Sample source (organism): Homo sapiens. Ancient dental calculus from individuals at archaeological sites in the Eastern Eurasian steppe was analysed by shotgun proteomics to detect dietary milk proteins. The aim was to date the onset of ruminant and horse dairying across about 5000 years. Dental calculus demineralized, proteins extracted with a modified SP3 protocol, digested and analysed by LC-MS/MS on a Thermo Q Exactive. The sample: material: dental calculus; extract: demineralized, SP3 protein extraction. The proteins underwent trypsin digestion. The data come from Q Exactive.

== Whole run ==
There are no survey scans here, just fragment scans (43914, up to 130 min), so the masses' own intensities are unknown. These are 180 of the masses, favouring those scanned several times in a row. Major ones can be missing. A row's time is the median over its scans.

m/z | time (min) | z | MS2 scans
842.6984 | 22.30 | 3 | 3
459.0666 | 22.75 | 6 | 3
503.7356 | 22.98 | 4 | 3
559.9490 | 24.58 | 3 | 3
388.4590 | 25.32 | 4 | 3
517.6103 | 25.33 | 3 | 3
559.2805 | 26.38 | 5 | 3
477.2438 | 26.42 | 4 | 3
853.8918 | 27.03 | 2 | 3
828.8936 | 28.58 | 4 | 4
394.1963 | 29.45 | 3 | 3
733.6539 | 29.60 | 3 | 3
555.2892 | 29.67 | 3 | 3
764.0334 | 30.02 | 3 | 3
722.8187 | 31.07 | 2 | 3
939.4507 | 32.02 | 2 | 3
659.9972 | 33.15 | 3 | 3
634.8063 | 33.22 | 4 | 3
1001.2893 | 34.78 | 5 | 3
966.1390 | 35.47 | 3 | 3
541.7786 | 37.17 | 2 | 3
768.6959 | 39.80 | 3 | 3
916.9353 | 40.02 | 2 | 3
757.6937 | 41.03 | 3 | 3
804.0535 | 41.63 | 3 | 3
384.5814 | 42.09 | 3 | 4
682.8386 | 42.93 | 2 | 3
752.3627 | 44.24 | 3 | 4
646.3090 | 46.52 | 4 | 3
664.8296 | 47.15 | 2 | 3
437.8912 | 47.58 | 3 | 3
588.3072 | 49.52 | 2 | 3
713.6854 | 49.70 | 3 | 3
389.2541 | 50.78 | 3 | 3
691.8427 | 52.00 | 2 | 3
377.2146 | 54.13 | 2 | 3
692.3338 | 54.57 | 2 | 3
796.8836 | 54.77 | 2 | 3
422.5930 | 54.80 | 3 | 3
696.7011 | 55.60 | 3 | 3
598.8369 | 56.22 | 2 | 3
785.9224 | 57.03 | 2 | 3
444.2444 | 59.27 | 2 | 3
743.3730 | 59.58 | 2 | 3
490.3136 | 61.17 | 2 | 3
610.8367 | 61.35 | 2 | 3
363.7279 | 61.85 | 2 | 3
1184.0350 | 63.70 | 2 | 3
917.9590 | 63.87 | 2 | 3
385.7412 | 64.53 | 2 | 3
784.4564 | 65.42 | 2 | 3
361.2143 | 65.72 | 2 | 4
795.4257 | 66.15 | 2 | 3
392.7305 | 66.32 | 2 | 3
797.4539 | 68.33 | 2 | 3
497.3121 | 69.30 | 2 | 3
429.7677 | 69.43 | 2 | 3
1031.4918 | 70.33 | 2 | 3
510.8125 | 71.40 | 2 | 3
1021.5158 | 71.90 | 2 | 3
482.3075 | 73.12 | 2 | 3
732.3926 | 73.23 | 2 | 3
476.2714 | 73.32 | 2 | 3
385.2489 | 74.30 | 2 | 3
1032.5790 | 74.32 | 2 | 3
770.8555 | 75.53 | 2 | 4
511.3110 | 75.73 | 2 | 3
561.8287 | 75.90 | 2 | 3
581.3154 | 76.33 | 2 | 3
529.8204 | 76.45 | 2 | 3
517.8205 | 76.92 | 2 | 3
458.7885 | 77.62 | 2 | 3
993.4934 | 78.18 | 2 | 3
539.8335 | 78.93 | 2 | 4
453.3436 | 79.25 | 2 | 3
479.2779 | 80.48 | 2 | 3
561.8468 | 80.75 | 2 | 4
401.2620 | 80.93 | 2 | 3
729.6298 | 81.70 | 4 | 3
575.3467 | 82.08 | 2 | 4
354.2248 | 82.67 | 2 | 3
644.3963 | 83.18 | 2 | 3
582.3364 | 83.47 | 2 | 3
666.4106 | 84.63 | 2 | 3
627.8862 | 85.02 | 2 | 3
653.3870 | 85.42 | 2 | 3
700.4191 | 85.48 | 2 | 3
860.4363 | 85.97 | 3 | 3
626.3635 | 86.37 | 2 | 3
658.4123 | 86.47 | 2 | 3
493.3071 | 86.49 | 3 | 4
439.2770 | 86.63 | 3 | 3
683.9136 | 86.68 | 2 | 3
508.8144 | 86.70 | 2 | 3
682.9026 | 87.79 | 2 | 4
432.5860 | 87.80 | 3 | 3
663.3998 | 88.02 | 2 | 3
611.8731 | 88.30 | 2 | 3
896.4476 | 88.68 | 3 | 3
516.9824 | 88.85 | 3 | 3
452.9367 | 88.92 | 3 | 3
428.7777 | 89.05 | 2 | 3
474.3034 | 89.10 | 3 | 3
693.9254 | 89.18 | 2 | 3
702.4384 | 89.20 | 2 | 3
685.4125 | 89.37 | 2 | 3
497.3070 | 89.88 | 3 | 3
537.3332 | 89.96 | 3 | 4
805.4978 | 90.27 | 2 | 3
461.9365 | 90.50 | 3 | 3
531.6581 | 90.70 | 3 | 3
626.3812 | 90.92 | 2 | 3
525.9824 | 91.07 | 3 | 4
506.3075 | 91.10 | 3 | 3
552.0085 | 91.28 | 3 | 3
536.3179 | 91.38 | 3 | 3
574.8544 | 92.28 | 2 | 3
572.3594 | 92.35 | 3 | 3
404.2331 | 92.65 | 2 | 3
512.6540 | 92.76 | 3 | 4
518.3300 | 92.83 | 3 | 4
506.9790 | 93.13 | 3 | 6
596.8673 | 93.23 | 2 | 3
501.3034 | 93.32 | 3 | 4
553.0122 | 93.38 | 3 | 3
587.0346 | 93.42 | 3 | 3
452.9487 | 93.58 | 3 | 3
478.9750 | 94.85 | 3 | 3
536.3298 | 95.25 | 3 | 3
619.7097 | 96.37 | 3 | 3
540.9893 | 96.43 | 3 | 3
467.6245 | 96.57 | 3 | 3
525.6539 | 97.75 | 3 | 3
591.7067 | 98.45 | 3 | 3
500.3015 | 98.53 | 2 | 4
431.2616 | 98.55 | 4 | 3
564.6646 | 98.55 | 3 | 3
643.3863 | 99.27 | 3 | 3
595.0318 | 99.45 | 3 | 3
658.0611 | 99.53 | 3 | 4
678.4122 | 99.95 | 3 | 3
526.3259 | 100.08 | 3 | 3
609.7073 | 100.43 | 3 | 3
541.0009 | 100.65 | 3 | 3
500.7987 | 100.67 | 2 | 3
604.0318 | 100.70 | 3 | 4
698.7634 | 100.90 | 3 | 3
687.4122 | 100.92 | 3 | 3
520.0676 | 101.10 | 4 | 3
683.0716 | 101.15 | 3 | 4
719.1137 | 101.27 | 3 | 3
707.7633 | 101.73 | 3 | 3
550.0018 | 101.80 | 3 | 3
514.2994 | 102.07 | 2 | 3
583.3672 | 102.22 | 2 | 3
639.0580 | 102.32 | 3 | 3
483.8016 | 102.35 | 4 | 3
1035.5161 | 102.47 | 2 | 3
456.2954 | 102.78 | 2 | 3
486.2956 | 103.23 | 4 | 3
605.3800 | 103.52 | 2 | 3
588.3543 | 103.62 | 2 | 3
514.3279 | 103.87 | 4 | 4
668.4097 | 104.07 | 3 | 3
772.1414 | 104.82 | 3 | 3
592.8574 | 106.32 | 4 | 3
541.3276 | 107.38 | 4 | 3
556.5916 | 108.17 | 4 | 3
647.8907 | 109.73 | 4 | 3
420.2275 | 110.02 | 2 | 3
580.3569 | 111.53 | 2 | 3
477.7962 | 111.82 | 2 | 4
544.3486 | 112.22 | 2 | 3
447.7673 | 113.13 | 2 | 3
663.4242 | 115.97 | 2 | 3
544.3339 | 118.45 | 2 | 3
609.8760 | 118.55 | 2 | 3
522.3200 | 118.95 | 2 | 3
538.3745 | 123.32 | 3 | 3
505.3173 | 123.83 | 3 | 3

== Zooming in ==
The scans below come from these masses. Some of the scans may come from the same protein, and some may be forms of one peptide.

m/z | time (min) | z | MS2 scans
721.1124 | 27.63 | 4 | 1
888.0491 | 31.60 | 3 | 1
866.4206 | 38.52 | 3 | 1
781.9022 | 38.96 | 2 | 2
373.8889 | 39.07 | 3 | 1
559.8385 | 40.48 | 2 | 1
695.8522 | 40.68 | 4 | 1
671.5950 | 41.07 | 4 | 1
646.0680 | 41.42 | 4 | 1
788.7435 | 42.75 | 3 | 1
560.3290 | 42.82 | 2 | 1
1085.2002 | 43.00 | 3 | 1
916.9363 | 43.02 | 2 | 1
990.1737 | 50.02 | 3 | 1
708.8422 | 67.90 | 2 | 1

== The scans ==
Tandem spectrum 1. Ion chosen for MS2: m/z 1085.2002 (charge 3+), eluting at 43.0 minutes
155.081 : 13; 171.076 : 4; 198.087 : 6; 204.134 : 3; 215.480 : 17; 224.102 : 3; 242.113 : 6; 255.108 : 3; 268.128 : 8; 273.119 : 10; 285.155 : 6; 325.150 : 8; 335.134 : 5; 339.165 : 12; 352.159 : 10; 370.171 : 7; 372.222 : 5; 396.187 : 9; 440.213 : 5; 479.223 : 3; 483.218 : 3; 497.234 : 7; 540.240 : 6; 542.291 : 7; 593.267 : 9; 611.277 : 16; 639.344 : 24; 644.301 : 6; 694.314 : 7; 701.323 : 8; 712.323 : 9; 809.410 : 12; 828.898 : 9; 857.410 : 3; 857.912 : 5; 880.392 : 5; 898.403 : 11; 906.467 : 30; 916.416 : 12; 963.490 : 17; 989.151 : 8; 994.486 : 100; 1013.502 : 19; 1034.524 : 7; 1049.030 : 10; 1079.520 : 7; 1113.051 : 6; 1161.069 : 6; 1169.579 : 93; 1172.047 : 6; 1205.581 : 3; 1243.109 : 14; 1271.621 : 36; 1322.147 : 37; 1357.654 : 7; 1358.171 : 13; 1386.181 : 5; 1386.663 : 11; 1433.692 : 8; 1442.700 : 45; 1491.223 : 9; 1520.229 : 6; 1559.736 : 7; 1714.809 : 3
Likeliest peptide: GSAGPP[+15.9949]GATGFP[+15.9949]GAAGRVGPP[+15.9949]GPSGNAGPP[+15.9949]GPP[+15.9949]GPAGK
P(correct): 70%
Peak assignments: 204.134 -> y_2 +GK, 372.222 -> y_4 +PA, 542.291 -> y_6 +P[+15.9949]G, 639.344 -> y_7 +P, 809.410 -> y_9 +P[+15.9949]G, 906.467 -> y_10 +P, 963.490 -> y_11 +G, 1034.524 -> y_12 +A, 1205.581 -> y_14 +GN, 1559.736 -> y_18, 828.898 -> y_19 2+ +P, 857.410 -> y_20 2+ +G, 1013.502 -> y_23 2+ +GRV, 1049.030 -> y_24 2+ +A, 1113.051 -> y_26 2+ +GA, 1169.579 -> y_27 2+ +P[+15.9949], 1243.109 -> y_28 2+ +F, 1271.621 -> y_29 2+ +G, 1322.147 -> y_30 2+ +T, 1357.654 -> y_31 2+ +A, 1386.181 -> y_32 2+ +G, 1442.700 -> y_33 2+ +P[+15.9949], 1491.223 -> y_34 2+ +P, 273.119 -> b_4, 370.171 -> b_5 +P, 483.218 -> b_6 +P[+15.9949], 540.240 -> b_7 +G, 611.277 -> b_8 +A, 712.323 -> b_9 +T, 916.416 -> b_11 +GF, 1161.069 -> y_27-NH3 2+, 1433.692 -> y_33-H2O 2+, 198.087 -> b_3-H2O, 255.108 -> b_4-H2O, 352.159 -> b_5-H2O, 593.267 -> b_8-H2O, 694.314 -> b_9-H2O, 898.403 -> b_11-H2O, 1079.520 -> parent-NH3 3+, 155.081 -> GP internal, 171.076 -> P[+15.9949]G internal, 242.113 -> P[+15.9949]GA internal, 268.128 -> GPP[+15.9949] internal, 325.150 -> GPP[+15.9949]G internal, 339.165 -> AGPP[+15.9949] internal, 396.187 -> P[+15.9949]GPAG internal, 440.213 -> PP[+15.9949]GAT internal, 497.234 -> PP[+15.9949]GATG internal, 857.912 -> y_20 2+ 13C

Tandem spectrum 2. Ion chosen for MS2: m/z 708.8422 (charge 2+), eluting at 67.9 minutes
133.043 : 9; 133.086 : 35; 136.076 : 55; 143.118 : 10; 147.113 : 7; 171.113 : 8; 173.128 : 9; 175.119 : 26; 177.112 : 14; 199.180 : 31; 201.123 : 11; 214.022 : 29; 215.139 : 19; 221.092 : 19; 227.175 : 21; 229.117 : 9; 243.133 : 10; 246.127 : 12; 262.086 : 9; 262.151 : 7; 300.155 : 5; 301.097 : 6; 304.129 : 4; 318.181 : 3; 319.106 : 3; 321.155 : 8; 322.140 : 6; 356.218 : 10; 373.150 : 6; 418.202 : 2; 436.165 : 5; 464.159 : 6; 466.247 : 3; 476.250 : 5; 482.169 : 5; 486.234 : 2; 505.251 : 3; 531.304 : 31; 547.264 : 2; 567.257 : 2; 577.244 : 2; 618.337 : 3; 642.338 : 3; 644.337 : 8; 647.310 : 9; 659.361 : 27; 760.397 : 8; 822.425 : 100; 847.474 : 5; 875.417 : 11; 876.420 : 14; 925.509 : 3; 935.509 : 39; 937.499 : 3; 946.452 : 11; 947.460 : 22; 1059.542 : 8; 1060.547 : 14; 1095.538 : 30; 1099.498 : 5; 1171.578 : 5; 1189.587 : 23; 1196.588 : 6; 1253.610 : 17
Likeliest peptide: YGTC[+57.0215]IYQGRLW
P(correct): 99%
Peak assignments: 318.181 -> y_2 +LW, 531.304 -> y_4 +GR, 659.361 -> y_5 +Q, 822.425 -> y_6 +Y, 935.509 -> y_7 +I, 1095.538 -> y_8 +C[+57.0215], 1196.588 -> y_9 +T, 1253.610 -> y_10 +G, 221.092 -> b_2 +YG, 322.140 -> b_3 +T, 482.169 -> b_4 +C[+57.0215], 1099.498 -> b_9, 642.338 -> y_5-NH3, 304.129 -> b_3-H2O, 464.159 -> b_4-H2O, 577.244 -> b_5-H2O, 262.086 -> TC[+57.0215] internal, 301.097 -> GTC[+57.0215]-H2O internal, 319.106 -> GTC[+57.0215] internal, 505.251 -> YQGR internal, 133.043 -> Imm-C(cam), 136.076 -> Imm-Y

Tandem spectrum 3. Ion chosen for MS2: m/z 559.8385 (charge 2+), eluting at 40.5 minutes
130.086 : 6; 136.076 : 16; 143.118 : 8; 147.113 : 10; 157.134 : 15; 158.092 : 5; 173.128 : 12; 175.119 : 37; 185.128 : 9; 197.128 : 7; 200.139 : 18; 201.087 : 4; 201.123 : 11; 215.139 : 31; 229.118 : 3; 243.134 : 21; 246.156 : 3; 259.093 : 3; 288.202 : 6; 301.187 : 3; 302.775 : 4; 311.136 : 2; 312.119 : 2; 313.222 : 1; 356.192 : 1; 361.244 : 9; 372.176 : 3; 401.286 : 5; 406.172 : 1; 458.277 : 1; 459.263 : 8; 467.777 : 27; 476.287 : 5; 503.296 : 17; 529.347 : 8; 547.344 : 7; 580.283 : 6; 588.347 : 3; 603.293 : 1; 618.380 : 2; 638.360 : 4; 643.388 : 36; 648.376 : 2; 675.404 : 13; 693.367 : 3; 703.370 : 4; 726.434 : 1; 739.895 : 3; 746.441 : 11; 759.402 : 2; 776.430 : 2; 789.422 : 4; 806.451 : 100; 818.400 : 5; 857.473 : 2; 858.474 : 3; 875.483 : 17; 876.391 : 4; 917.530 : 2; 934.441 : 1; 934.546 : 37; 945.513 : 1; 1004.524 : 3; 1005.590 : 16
Likeliest peptide: LAKYNQLLR
P(correct): 99%
Peak assignments: 175.119 -> y_1 +R, 288.202 -> y_2 +L, 401.286 -> y_3 +L, 529.347 -> y_4 +Q, 643.388 -> y_5 +N, 806.451 -> y_6 +Y, 934.546 -> y_7 +K, 467.777 -> y_7 2+, 1005.590 -> y_8 +A, 503.296 -> y_8 2+, 185.128 -> b_2 +LA, 313.222 -> b_3 +K, 476.287 -> b_4 +Y, 158.092 -> y_1-NH3, 789.422 -> y_6-NH3, 458.277 -> b_4-H2O, 459.263 -> b_4-NH3, 157.134 -> a_2, 200.139 -> AK internal, 356.192 -> NQL internal, 406.172 -> YNQ internal, 136.076 -> Imm-Y

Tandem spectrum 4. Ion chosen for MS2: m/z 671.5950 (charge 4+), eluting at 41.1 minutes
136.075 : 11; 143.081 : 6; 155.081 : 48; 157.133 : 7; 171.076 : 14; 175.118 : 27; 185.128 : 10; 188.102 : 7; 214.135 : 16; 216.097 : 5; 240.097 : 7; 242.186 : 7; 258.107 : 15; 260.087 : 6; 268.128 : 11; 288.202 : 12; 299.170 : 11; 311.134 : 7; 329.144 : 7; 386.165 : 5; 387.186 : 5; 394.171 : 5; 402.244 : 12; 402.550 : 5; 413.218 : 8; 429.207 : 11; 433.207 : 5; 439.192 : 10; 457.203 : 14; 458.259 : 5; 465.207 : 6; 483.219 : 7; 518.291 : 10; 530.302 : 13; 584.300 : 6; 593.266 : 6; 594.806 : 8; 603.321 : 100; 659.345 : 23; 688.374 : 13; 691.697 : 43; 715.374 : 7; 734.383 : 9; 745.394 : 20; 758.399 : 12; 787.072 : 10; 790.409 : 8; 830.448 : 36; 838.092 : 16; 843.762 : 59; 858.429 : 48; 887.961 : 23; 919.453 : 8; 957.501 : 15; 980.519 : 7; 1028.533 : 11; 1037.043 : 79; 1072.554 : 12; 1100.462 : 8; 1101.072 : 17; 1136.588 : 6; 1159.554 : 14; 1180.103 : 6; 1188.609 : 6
Likeliest peptide: GPP[+15.9949]GSAGAP[+15.9949]GKDGLNGLP[+15.9949]GPIGP[+15.9949]P[+15.9949]GPRGR
P(correct): 30%
Lower-ranked matches: GPP[+15.9949]GSAGAP[+15.9949]GKDGLNGLP[+15.9949]GPIGPP[+15.9949]GP[+15.9949]RGR (confidence 30%)
Peak assignments, taking the likeliest candidate: 175.118 -> y_1 +R, 413.218 -> y_8 2+, 518.291 -> y_10 2+ +PI, 603.321 -> y_12 2+ +P[+15.9949]G, 402.550 -> y_12 3+, 688.374 -> y_14 2+ +GL, 745.394 -> y_15 2+ +N, 830.448 -> y_17 2+ +GL, 887.961 -> y_18 2+ +D, 980.519 -> y_20 2+ +GK, 1037.043 -> y_21 2+ +P[+15.9949], 691.697 -> y_21 3+, 1072.554 -> y_22 2+ +A, 715.374 -> y_22 3+, 1101.072 -> y_23 2+ +G, 734.383 -> y_23 3+, 1136.588 -> y_24 2+ +A, 1180.103 -> y_25 2+ +S, 787.072 -> y_25 3+, 843.762 -> y_27 3+ +P[+15.9949]G, 155.081 -> b_2 +GP, 268.128 -> b_3 +P[+15.9949], 483.219 -> b_6 +GSA, 1188.609 -> y_12-NH3, 594.806 -> y_12-NH3 2+, 1028.533 -> y_21-NH3 2+, 394.171 -> b_5-H2O, 465.207 -> b_6-H2O, 593.266 -> b_8-H2O, 143.081 -> P[+15.9949]G-CO internal, 171.076 -> P[+15.9949]G internal, 216.097 -> GSA internal, 240.097 -> P[+15.9949]GS-H2O internal, 258.107 -> P[+15.9949]GS internal, 299.170 -> P[+15.9949]GK internal, 329.144 -> P[+15.9949]GSA internal, 386.165 -> P[+15.9949]GSAG internal, 457.203 -> P[+15.9949]GSAGA internal, 584.300 -> P[+15.9949]GKDGL internal

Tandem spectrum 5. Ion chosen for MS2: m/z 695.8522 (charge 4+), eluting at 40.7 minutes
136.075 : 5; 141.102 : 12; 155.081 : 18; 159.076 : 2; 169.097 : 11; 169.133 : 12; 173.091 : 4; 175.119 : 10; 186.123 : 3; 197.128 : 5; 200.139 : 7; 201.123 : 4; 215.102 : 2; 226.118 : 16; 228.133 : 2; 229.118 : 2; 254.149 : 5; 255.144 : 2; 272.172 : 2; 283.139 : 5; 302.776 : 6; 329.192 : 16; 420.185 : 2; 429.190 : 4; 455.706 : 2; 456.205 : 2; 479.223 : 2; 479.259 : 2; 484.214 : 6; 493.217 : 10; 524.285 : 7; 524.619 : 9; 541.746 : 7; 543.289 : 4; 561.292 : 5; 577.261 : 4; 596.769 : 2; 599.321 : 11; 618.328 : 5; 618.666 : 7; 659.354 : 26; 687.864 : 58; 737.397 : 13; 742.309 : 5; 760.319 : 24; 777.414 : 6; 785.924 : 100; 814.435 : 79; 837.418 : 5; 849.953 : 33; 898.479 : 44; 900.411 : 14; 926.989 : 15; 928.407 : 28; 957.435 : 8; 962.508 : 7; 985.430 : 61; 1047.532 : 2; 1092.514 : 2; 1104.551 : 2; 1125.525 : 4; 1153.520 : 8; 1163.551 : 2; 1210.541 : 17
Likeliest peptide: SGDRGETGPAGPAGPVGPVGARGPAGPQ[+0.9840]GPR
P(correct): 90%
Peak assignments: 175.119 -> y_1 +R, 272.172 -> y_2 +P, 329.192 -> y_3 +G, 837.418 -> y_9, 561.292 -> y_12 2+ +GAR, 659.354 -> y_14 2+ +PV, 687.864 -> y_15 2+ +G, 737.397 -> y_16 2+ +V, 785.924 -> y_17 2+ +P, 524.285 -> y_17 3+, 814.435 -> y_18 2+ +G, 543.289 -> y_18 3+, 849.953 -> y_19 2+ +A, 898.479 -> y_20 2+ +P, 599.321 -> y_20 3+, 926.989 -> y_21 2+ +G, 618.328 -> y_21 3+, 962.508 -> y_22 2+ +A, 760.319 -> b_8, 429.190 -> b_9 2+ +P, 928.407 -> b_10 +A, 985.430 -> b_11 +G, 493.217 -> b_11 2+, 541.746 -> b_12 2+ +P, 1153.520 -> b_13 +A, 577.261 -> b_13 2+, 1210.541 -> b_14 +G, 255.144 -> y_2-NH3, 1047.532 -> y_11-NH3, 1104.551 -> y_12-NH3, 777.414 -> y_17-NH3 2+, 742.309 -> b_8-H2O, 420.185 -> b_9-H2O 2+, 455.706 -> b_10-H2O 2+, 484.214 -> b_11-H2O 2+, 596.769 -> b_14-H2O 2+, 900.411 -> a_10, 957.435 -> a_11, 1125.525 -> a_13, 141.102 -> PA-CO internal, 155.081 -> GP internal, 159.076 -> TG internal, 169.097 -> PA internal, 169.133 -> PV-CO internal, 197.128 -> PV internal, 226.118 -> GPA internal, 228.133 -> VGA internal, 254.149 -> GPV internal, 283.139 -> GPAG internal, 479.259 -> PAGPVG internal, 456.205 -> b_10-H2O 2+ 13C, 524.619 -> y_17 3+ 13C, 618.666 -> y_21 3+ 13C

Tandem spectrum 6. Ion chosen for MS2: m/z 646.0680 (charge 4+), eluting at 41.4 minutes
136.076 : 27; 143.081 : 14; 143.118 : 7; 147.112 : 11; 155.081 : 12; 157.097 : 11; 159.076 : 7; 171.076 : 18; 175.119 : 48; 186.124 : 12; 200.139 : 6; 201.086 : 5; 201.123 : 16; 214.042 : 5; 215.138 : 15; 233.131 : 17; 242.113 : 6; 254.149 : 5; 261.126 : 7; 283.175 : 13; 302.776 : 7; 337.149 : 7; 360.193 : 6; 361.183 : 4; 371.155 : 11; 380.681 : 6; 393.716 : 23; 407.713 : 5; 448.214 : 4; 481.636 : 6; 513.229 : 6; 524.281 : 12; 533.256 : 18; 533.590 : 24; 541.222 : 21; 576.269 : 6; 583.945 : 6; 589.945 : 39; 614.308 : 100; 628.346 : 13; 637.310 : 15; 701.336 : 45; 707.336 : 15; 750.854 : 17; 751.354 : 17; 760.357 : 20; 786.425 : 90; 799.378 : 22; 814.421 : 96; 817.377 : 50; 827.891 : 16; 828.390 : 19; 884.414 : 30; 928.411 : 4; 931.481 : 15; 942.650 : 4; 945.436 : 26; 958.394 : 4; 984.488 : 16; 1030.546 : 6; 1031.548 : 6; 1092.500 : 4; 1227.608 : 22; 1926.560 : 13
Likeliest peptide: GERGFPGLP[+15.9949]GPSGEPGKQGPSGASGER
P(correct): 90%
Peak assignments: 175.119 -> y_1 +R, 361.183 -> y_3 +GE, 448.214 -> y_4 +S, 576.269 -> y_6 +GA, 760.357 -> y_8 +PS, 380.681 -> y_8 2+, 817.377 -> y_9 +G, 945.436 -> y_10 +Q, 1227.608 -> y_13 +PGK, 614.308 -> y_13 2+, 707.336 -> y_15 2+ +GE, 750.854 -> y_16 2+ +S, 799.378 -> y_17 2+ +P, 533.256 -> y_17 3+, 827.891 -> y_18 2+ +G, 884.414 -> y_19 2+ +P[+15.9949], 589.945 -> y_19 3+, 701.336 -> b_7, 814.421 -> b_8 +L, 407.713 -> b_8 2+, 984.488 -> b_10 +P[+15.9949]G, 928.411 -> y_10-NH3, 159.076 -> a_2, 786.425 -> a_8, 143.081 -> P[+15.9949]G-CO internal, 155.081 -> PG internal, 171.076 -> P[+15.9949]G internal, 186.124 -> GK internal, 242.113 -> GPS internal, 283.175 -> PGK internal, 371.155 -> PSGE internal, 541.222 -> P[+15.9949]GPSGE internal, 533.590 -> y_17 3+ 13C, 751.354 -> y_16 2+ 13C, 828.390 -> y_18 2+ 13C

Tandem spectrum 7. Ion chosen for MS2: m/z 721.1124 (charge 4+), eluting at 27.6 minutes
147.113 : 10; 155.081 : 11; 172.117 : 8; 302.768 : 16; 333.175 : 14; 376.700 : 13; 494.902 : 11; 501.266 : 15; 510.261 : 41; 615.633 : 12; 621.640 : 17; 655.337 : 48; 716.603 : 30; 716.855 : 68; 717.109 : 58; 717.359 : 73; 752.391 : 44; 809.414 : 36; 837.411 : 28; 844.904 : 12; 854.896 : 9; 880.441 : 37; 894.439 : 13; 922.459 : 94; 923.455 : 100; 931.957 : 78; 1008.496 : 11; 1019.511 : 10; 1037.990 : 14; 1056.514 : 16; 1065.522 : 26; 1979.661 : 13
Likeliest peptide: EGGKGPRGETGPAGRP[+15.9949]GEVGPP[+15.9949]GPPGPAGEK
P(correct): 35%
Peak assignments: 147.113 -> y_1 +K, 333.175 -> y_3 +GE, 501.266 -> y_5 +PA, 655.337 -> y_7 +PG, 752.391 -> y_8 +P, 376.700 -> y_8 2+, 809.414 -> y_9 +G, 922.459 -> y_10 +P[+15.9949], 1019.511 -> y_11 +P, 510.261 -> y_11 2+, 837.411 -> y_27 3+, 931.957 -> b_20 2+, 621.640 -> b_20 3+, 1065.522 -> b_23 2+ +PP[+15.9949]G, 844.904 -> b_18-H2O 2+, 894.439 -> b_19-H2O 2+, 1056.514 -> b_23-H2O 2+, 716.603 -> parent-H2O 4+, 716.855 -> parent-NH3 4+, 155.081 -> GP internal, 717.109 -> parent-NH3 4+ 13C, 717.359 -> parent-NH3 4+ 13C2, 923.455 -> y_10 13C

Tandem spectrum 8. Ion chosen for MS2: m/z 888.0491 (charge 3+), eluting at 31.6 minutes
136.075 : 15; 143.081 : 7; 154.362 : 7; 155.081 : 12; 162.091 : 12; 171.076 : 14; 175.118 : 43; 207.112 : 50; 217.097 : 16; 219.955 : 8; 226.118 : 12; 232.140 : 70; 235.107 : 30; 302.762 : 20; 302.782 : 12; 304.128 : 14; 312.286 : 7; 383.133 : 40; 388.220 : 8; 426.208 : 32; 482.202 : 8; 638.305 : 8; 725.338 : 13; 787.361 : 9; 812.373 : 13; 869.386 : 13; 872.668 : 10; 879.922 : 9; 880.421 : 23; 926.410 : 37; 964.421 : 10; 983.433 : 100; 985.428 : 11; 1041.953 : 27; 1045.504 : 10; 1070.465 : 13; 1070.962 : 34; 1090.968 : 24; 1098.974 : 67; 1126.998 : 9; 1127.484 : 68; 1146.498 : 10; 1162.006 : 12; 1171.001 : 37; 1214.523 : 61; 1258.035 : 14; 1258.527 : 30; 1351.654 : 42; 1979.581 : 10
Likeliest peptide: FSSSGGGGGGGRFSSSSGYGGGSSRVC[+47.9847]GR
P(correct): 90%
Peak assignments: 175.118 -> y_1 +R, 232.140 -> y_2 +G, 383.133 -> y_3 +C[+47.9847], 482.202 -> y_4 +V, 638.305 -> y_5 +R, 725.338 -> y_6 +S, 812.373 -> y_7 +S, 869.386 -> y_8 +G, 926.410 -> y_9 +G, 983.433 -> y_10 +G, 1146.498 -> y_11 +Y, 1041.953 -> y_22 2+, 1070.465 -> y_23 2+ +G, 1098.974 -> y_24 2+ +G, 1127.484 -> y_25 2+ +G, 1171.001 -> y_26 2+ +S, 1214.523 -> y_27 2+ +S, 1258.035 -> y_28 2+ +S, 235.107 -> b_2 +FS, 964.421 -> b_12, 1090.968 -> b_25 2+, 1162.006 -> y_26-H2O 2+, 217.097 -> b_2-H2O, 304.128 -> b_3-H2O, 207.112 -> a_2, 136.075 -> Imm-Y, 1258.527 -> y_28 2+ 13C

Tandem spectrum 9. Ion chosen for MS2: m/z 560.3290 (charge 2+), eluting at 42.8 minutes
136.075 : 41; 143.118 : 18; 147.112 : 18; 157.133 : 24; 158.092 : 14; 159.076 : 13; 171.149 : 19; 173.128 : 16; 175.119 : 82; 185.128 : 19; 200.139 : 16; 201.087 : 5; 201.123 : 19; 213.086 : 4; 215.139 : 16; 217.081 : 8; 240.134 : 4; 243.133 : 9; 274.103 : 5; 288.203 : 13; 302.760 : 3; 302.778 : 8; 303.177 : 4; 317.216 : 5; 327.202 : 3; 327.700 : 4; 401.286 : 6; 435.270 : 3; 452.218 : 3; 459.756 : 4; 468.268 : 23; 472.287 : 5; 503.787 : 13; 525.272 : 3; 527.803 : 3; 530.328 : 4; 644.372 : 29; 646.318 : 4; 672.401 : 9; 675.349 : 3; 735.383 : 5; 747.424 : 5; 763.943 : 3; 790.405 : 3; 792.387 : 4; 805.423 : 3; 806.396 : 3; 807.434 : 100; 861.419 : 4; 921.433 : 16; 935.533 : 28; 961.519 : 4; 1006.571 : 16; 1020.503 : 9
Compared with scan 3, this peptide measures about 0.98 Da heavier. Shared peaks include that scan's b_2, y_1, y_2 and y_3. Shifted by that mass, divided by the ion's charge: that scan's y_4 to 530.328, y_5 to 644.372, y_6 to 807.434, y_7 to 935.533, y_7 2+ to 468.268.
Likeliest peptide: LAKYNQ[+0.9840]LLR
P(correct): 98%
Peak assignments: 175.119 -> y_1 +R, 288.203 -> y_2 +L, 401.286 -> y_3 +L, 530.328 -> y_4 +Q[+0.9840], 644.372 -> y_5 +N, 807.434 -> y_6 +Y, 935.533 -> y_7 +K, 468.268 -> y_7 2+, 1006.571 -> y_8 +A, 503.787 -> y_8 2+, 185.128 -> b_2 +LA, 158.092 -> y_1-NH3, 790.405 -> y_6-NH3, 459.756 -> y_7-NH3 2+, 157.133 -> a_2, 200.139 -> AK internal, 215.139 -> Q[+0.9840]L-CO internal, 243.133 -> Q[+0.9840]L internal, 136.075 -> Imm-Y

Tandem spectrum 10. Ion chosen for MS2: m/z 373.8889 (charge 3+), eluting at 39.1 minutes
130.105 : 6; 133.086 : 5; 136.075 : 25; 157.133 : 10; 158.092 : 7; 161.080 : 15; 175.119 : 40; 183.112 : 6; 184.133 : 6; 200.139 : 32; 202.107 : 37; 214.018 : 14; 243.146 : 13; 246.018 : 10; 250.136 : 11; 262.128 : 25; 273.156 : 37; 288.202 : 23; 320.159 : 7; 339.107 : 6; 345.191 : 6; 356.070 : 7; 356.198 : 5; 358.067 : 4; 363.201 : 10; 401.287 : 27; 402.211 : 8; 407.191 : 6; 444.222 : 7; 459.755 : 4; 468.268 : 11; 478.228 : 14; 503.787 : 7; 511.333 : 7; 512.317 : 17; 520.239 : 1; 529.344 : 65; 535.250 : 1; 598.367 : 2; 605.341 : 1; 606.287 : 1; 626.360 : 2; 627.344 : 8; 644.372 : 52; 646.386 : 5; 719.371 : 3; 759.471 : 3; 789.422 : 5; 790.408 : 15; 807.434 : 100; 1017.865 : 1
Same neutral mass as scan 9, in a different charge state, but 4 min earlier. A modification may sit on another residue here, which would move the fragments between the two sites. Recurring here: scan 9's y_1, y_2, y_3, y_5, y_6, y_7 2+ and y_8 2+.
Likeliest peptide: LAKYN[+0.9840]QLLR
P(correct): 99%
Peak assignments: 175.119 -> y_1 +R, 288.202 -> y_2 +L, 401.287 -> y_3 +L, 529.344 -> y_4 +Q, 644.372 -> y_5 +N[+0.9840], 807.434 -> y_6 +Y, 468.268 -> y_7 2+ +K, 503.787 -> y_8 2+ +A, 719.371 -> b_6, 158.092 -> y_1-NH3, 511.333 -> y_4-H2O, 512.317 -> y_4-NH3, 627.344 -> y_5-NH3, 790.408 -> y_6-NH3, 459.755 -> y_7-NH3 2+, 157.133 -> a_2, 200.139 -> AK internal, 363.201 -> AKY internal, 407.191 -> KYN[+0.9840] internal, 478.228 -> AKYN[+0.9840] internal, 520.239 -> YN[+0.9840]QL internal, 535.250 -> KYN[+0.9840]Q internal, 136.075 -> Imm-Y

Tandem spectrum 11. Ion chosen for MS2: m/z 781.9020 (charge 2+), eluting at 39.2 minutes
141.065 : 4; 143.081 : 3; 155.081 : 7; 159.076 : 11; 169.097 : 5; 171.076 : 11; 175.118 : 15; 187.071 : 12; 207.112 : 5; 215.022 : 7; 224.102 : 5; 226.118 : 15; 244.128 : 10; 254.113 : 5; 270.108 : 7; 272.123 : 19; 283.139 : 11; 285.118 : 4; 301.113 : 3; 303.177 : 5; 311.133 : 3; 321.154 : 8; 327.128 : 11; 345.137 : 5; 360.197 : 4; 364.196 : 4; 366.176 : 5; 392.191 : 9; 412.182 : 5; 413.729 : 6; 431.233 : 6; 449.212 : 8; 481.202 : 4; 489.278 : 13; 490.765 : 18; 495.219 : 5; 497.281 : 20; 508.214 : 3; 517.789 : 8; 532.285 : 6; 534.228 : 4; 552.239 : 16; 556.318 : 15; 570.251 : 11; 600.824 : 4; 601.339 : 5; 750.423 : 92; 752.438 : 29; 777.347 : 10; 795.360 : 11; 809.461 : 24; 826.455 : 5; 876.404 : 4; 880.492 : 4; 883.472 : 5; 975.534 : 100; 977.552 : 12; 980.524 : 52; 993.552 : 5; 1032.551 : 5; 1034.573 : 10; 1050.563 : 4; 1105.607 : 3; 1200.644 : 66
Likeliest peptide: GETGPAGP[+15.9949]AGPVGPVGAR
P(correct): 65%
Lower-ranked matches: GETGP[+15.9949]AGPAGPVGPVGAR (confidence 10%)
Peak assignments, taking the likeliest candidate: 175.118 -> y_1 +R, 303.177 -> y_3 +GA, 556.318 -> y_6 +GPV, 752.438 -> y_8 +PV, 809.461 -> y_9 +G, 880.492 -> y_10 +A, 993.552 -> y_11 +P[+15.9949], 497.281 -> y_11 2+, 1050.563 -> y_12 +G, 187.071 -> b_2 +GE, 345.137 -> b_4 +TG, 570.251 -> b_7 +PAG, 270.108 -> b_3-H2O, 327.128 -> b_4-H2O, 495.219 -> b_6-H2O, 552.239 -> b_7-H2O, 159.076 -> a_2, 226.118 -> GPA internal, 283.139 -> GPAG internal

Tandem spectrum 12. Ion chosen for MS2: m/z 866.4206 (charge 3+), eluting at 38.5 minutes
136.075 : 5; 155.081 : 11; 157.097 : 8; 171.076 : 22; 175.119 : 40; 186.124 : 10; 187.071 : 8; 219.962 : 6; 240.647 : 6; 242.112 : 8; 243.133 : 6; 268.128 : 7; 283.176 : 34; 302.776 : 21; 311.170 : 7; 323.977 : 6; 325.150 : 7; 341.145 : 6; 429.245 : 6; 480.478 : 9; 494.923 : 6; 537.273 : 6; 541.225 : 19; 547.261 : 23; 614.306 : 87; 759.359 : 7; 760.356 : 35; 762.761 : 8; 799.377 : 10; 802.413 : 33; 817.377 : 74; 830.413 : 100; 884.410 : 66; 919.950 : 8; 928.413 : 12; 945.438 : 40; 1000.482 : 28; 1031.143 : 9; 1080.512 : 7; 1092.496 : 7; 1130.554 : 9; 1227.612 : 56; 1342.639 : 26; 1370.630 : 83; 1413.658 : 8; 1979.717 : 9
Likeliest peptide: GERGFP[+15.9949]GLP[+15.9949]GPSGEPGKQGPSGASGER
P(correct): 40%
Peak assignments: 175.119 -> y_1 +R, 760.356 -> y_8, 817.377 -> y_9 +G, 945.438 -> y_10 +Q, 537.273 -> y_11 2+ +K, 1130.554 -> y_12 +G, 1227.612 -> y_13 +P, 614.306 -> y_13 2+, 1413.658 -> y_15 +GE, 799.377 -> y_17 2+ +PS, 884.410 -> y_19 2+ +P[+15.9949]G, 187.071 -> b_2 +GE, 547.261 -> b_5 +RGF, 830.413 -> b_8 +P[+15.9949]GL, 1000.482 -> b_10 +P[+15.9949]G, 1370.630 -> b_14, 928.413 -> y_10-NH3, 1080.512 -> b_11-NH3, 802.413 -> a_8, 1342.639 -> a_14, 155.081 -> GP internal, 171.076 -> P[+15.9949]G internal, 186.124 -> GK internal, 242.112 -> GPS internal, 268.128 -> P[+15.9949]GP internal, 283.176 -> PGK internal, 341.145 -> GEPG internal, 541.225 -> P[+15.9949]GPSGE internal

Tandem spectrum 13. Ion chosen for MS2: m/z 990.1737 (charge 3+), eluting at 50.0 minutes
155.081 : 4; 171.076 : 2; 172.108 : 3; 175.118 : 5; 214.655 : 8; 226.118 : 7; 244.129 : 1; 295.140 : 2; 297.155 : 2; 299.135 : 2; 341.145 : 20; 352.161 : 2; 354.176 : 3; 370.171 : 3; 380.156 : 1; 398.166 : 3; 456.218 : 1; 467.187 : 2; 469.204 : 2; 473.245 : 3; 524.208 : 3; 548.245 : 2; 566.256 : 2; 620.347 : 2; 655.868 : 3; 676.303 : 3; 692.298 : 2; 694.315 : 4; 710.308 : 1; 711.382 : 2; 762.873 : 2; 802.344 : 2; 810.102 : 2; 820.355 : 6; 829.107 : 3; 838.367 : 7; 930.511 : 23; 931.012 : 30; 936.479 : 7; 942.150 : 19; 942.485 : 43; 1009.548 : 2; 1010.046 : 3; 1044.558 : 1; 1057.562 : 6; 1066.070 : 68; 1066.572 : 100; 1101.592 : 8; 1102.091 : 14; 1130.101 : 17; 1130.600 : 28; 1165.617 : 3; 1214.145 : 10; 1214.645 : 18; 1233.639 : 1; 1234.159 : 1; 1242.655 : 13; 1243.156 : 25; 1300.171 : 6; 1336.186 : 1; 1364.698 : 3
Likeliest peptide: GSPGADGPAGAP[+15.9949]GTPGPQGIAGQRGVVGLP[+15.9949]GQR
P(correct): 40%
Peak assignments: 175.118 -> y_1 +R, 473.245 -> y_4 +P[+15.9949]GQ, 620.347 -> y_12 2+, 655.868 -> y_13 2+ +A, 930.511 -> y_19 2+, 1009.548 -> y_21 2+ +GT, 1066.070 -> y_22 2+ +P[+15.9949], 1101.592 -> y_23 2+ +A, 1130.101 -> y_24 2+ +G, 1165.617 -> y_25 2+ +A, 1214.145 -> y_26 2+ +P, 1242.655 -> y_27 2+ +G, 1300.171 -> y_28 2+ +D, 942.150 -> y_31 3+ +PGA, 299.135 -> b_4, 370.171 -> b_5 +A, 710.308 -> b_9, 838.367 -> b_11 +GA, 456.218 -> y_4-NH3, 1057.562 -> y_22-NH3 2+, 1233.639 -> y_27-H2O 2+, 352.161 -> b_5-H2O, 467.187 -> b_6-H2O, 524.208 -> b_7-H2O, 692.298 -> b_9-H2O, 820.355 -> b_11-H2O, 226.118 -> PGA internal, 297.155 -> PAGA internal, 341.145 -> PGAD internal, 398.166 -> PGADG internal, 931.012 -> y_19 2+ 13C, 942.485 -> y_31 3+ 13C, 1010.046 -> y_21 2+ 13C, 1066.572 -> y_22 2+ 13C, 1102.091 -> y_23 2+ 13C, 1130.600 -> y_24 2+ 13C, 1214.645 -> y_26 2+ 13C, 1243.156 -> y_27 2+ 13C

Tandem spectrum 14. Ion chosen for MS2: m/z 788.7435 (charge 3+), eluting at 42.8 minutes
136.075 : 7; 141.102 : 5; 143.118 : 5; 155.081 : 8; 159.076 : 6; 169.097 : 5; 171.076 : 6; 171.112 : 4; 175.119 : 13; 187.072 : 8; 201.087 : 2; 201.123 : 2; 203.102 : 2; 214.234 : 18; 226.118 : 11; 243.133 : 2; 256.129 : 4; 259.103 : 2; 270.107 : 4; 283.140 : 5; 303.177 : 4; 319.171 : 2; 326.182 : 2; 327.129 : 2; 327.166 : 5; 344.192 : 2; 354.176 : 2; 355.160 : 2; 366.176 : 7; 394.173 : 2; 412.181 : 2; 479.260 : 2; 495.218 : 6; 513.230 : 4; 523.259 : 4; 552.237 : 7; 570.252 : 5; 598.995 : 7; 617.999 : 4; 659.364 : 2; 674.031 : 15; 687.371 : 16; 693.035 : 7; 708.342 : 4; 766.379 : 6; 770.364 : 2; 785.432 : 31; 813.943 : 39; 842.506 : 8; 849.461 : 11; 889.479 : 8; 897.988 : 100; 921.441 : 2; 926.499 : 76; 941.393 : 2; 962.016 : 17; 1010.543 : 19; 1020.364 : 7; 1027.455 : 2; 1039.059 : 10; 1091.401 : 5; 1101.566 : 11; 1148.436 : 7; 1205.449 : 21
Likeliest peptide: GETGPAGPAGPVGPVGARGPAGPQGPR
P(correct): 90%
Peak assignments: 175.119 -> y_1 +R, 687.371 -> y_15 2+, 785.432 -> y_17 2+ +PV, 813.943 -> y_18 2+ +G, 849.461 -> y_19 2+ +A, 897.988 -> y_20 2+ +P, 926.499 -> y_21 2+ +G, 962.016 -> y_22 2+ +A, 1010.543 -> y_23 2+ +P, 1039.059 -> y_24 2+ +G, 693.035 -> y_24 3+, 187.072 -> b_2 +GE, 513.230 -> b_6, 570.252 -> b_7 +G, 889.479 -> y_20-NH3 2+, 270.107 -> b_3-H2O, 327.129 -> b_4-H2O, 495.218 -> b_6-H2O, 552.237 -> b_7-H2O, 159.076 -> a_2, 141.102 -> PA-CO internal, 155.081 -> GP internal, 169.097 -> PA internal, 226.118 -> PQ internal, 256.129 -> TGP internal, 283.140 -> GPQ internal, 327.166 -> TGPA internal, 354.176 -> AGPQ internal, 479.260 -> PAGPVG internal

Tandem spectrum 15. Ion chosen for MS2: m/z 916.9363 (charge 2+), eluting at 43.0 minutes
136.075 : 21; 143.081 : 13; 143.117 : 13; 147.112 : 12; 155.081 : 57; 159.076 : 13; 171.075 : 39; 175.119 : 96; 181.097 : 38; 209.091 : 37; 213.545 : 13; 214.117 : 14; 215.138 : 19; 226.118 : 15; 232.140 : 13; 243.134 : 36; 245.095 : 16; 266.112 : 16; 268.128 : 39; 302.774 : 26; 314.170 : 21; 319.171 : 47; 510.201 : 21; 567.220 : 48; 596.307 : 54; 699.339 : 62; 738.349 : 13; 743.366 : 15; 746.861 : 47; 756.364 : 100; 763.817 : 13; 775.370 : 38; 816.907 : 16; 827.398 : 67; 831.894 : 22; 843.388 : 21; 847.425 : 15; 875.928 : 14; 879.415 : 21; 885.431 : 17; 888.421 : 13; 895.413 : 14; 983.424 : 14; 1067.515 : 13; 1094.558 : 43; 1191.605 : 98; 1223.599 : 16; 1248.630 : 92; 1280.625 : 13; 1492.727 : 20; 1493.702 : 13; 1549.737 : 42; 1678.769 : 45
Likeliest peptide: GP[+15.9949]P[+15.9949]GPM[+15.9949]GPPGLAGPPGESGR
P(correct): 40%
Lower-ranked matches: GP[+15.9949]P[+15.9949]GP[+15.9949]MGPPGLAGPPGESGR (confidence 35%)
Peak assignments, taking the likeliest candidate: 175.119 -> y_1 +R, 232.140 -> y_2 +G, 319.171 -> y_3 +S, 699.339 -> y_7, 756.364 -> y_8 +G, 827.398 -> y_9 +A, 1094.558 -> y_12 +PGL, 1191.605 -> y_13 +P, 596.307 -> y_13 2+, 1248.630 -> y_14 +G, 1492.727 -> y_16 +PM[+15.9949], 746.861 -> y_16 2+, 1549.737 -> y_17 +G, 775.370 -> y_17 2+, 831.894 -> y_18 2+ +P[+15.9949], 888.421 -> y_19 2+ +P[+15.9949], 171.075 -> b_2 +GP[+15.9949], 738.349 -> y_8-H2O, 879.415 -> y_19-H2O 2+, 266.112 -> b_3-H2O, 567.220 -> b_6-H2O, 143.081 -> a_2, 155.081 -> GP internal, 226.118 -> AGP internal, 245.095 -> PM[+15.9949] internal, 268.128 -> P[+15.9949]GP internal

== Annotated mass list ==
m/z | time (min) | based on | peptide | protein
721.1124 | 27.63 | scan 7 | EGGKGPRGETGPAGRP[+15.9949]GEVGPP[+15.9949]GPPGPAGEK (only a guess) | COL1A1, if the peptide is right
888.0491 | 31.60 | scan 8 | FSSSGGGGGGGRFSSSSGYGGGSSRVC[+47.9847]GR | KRT9 (or a close relative), a contaminant
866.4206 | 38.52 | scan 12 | GERGFP[+15.9949]GLP[+15.9949]GPSGEPGKQGPSGASGER (only a guess) | COL1A1, if the peptide is right
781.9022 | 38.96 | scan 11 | GETGPAGP[+15.9949]AGPVGPVGAR (uncertain) | COL1A1, if the peptide is right
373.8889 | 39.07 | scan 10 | LAKYN[+0.9840]QLLR | ENO1
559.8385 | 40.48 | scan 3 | LAKYNQLLR | ENO1
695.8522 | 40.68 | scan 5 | SGDRGETGPAGPAGPVGPVGARGPAGPQ[+0.9840]GPR | COL1A1
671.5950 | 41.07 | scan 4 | GPP[+15.9949]GSAGAP[+15.9949]GKDGLNGLP[+15.9949]GPIGP[+15.9949]P[+15.9949]GPRGR (only a guess) | COL1A1, if the peptide is right
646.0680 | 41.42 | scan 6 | GERGFPGLP[+15.9949]GPSGEPGKQGPSGASGER | COL1A1
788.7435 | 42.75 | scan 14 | GETGPAGPAGPVGPVGARGPAGPQGPR | COL1A1
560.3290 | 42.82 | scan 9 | LAKYNQ[+0.9840]LLR | ENO1
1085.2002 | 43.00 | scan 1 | GSAGPP[+15.9949]GATGFP[+15.9949]GAAGRVGPP[+15.9949]GPSGNAGPP[+15.9949]GPP[+15.9949]GPAGK (uncertain) | COL1A1, if the peptide is right
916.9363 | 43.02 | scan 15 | GP[+15.9949]P[+15.9949]GPM[+15.9949]GPPGLAGPPGESGR (only a guess) | COL1A1, if the peptide is right
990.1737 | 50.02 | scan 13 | GSPGADGPAGAP[+15.9949]GTPGPQGIAGQRGVVGLP[+15.9949]GQR (only a guess) | COL1A1, if the peptide is right
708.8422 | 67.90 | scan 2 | YGTC[+57.0215]IYQGRLW | DEFA3 (or a close relative)

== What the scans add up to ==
- Scans 5, 6 and 14: 3 peptides of Collagen alpha-1(I) chain (COL1A1, P02452). These scans cover residues 968-994 and 1063-1093 of its 1464 residues. Scans 1, 4, 7, 11, 12, 13 and 15 may belong here too.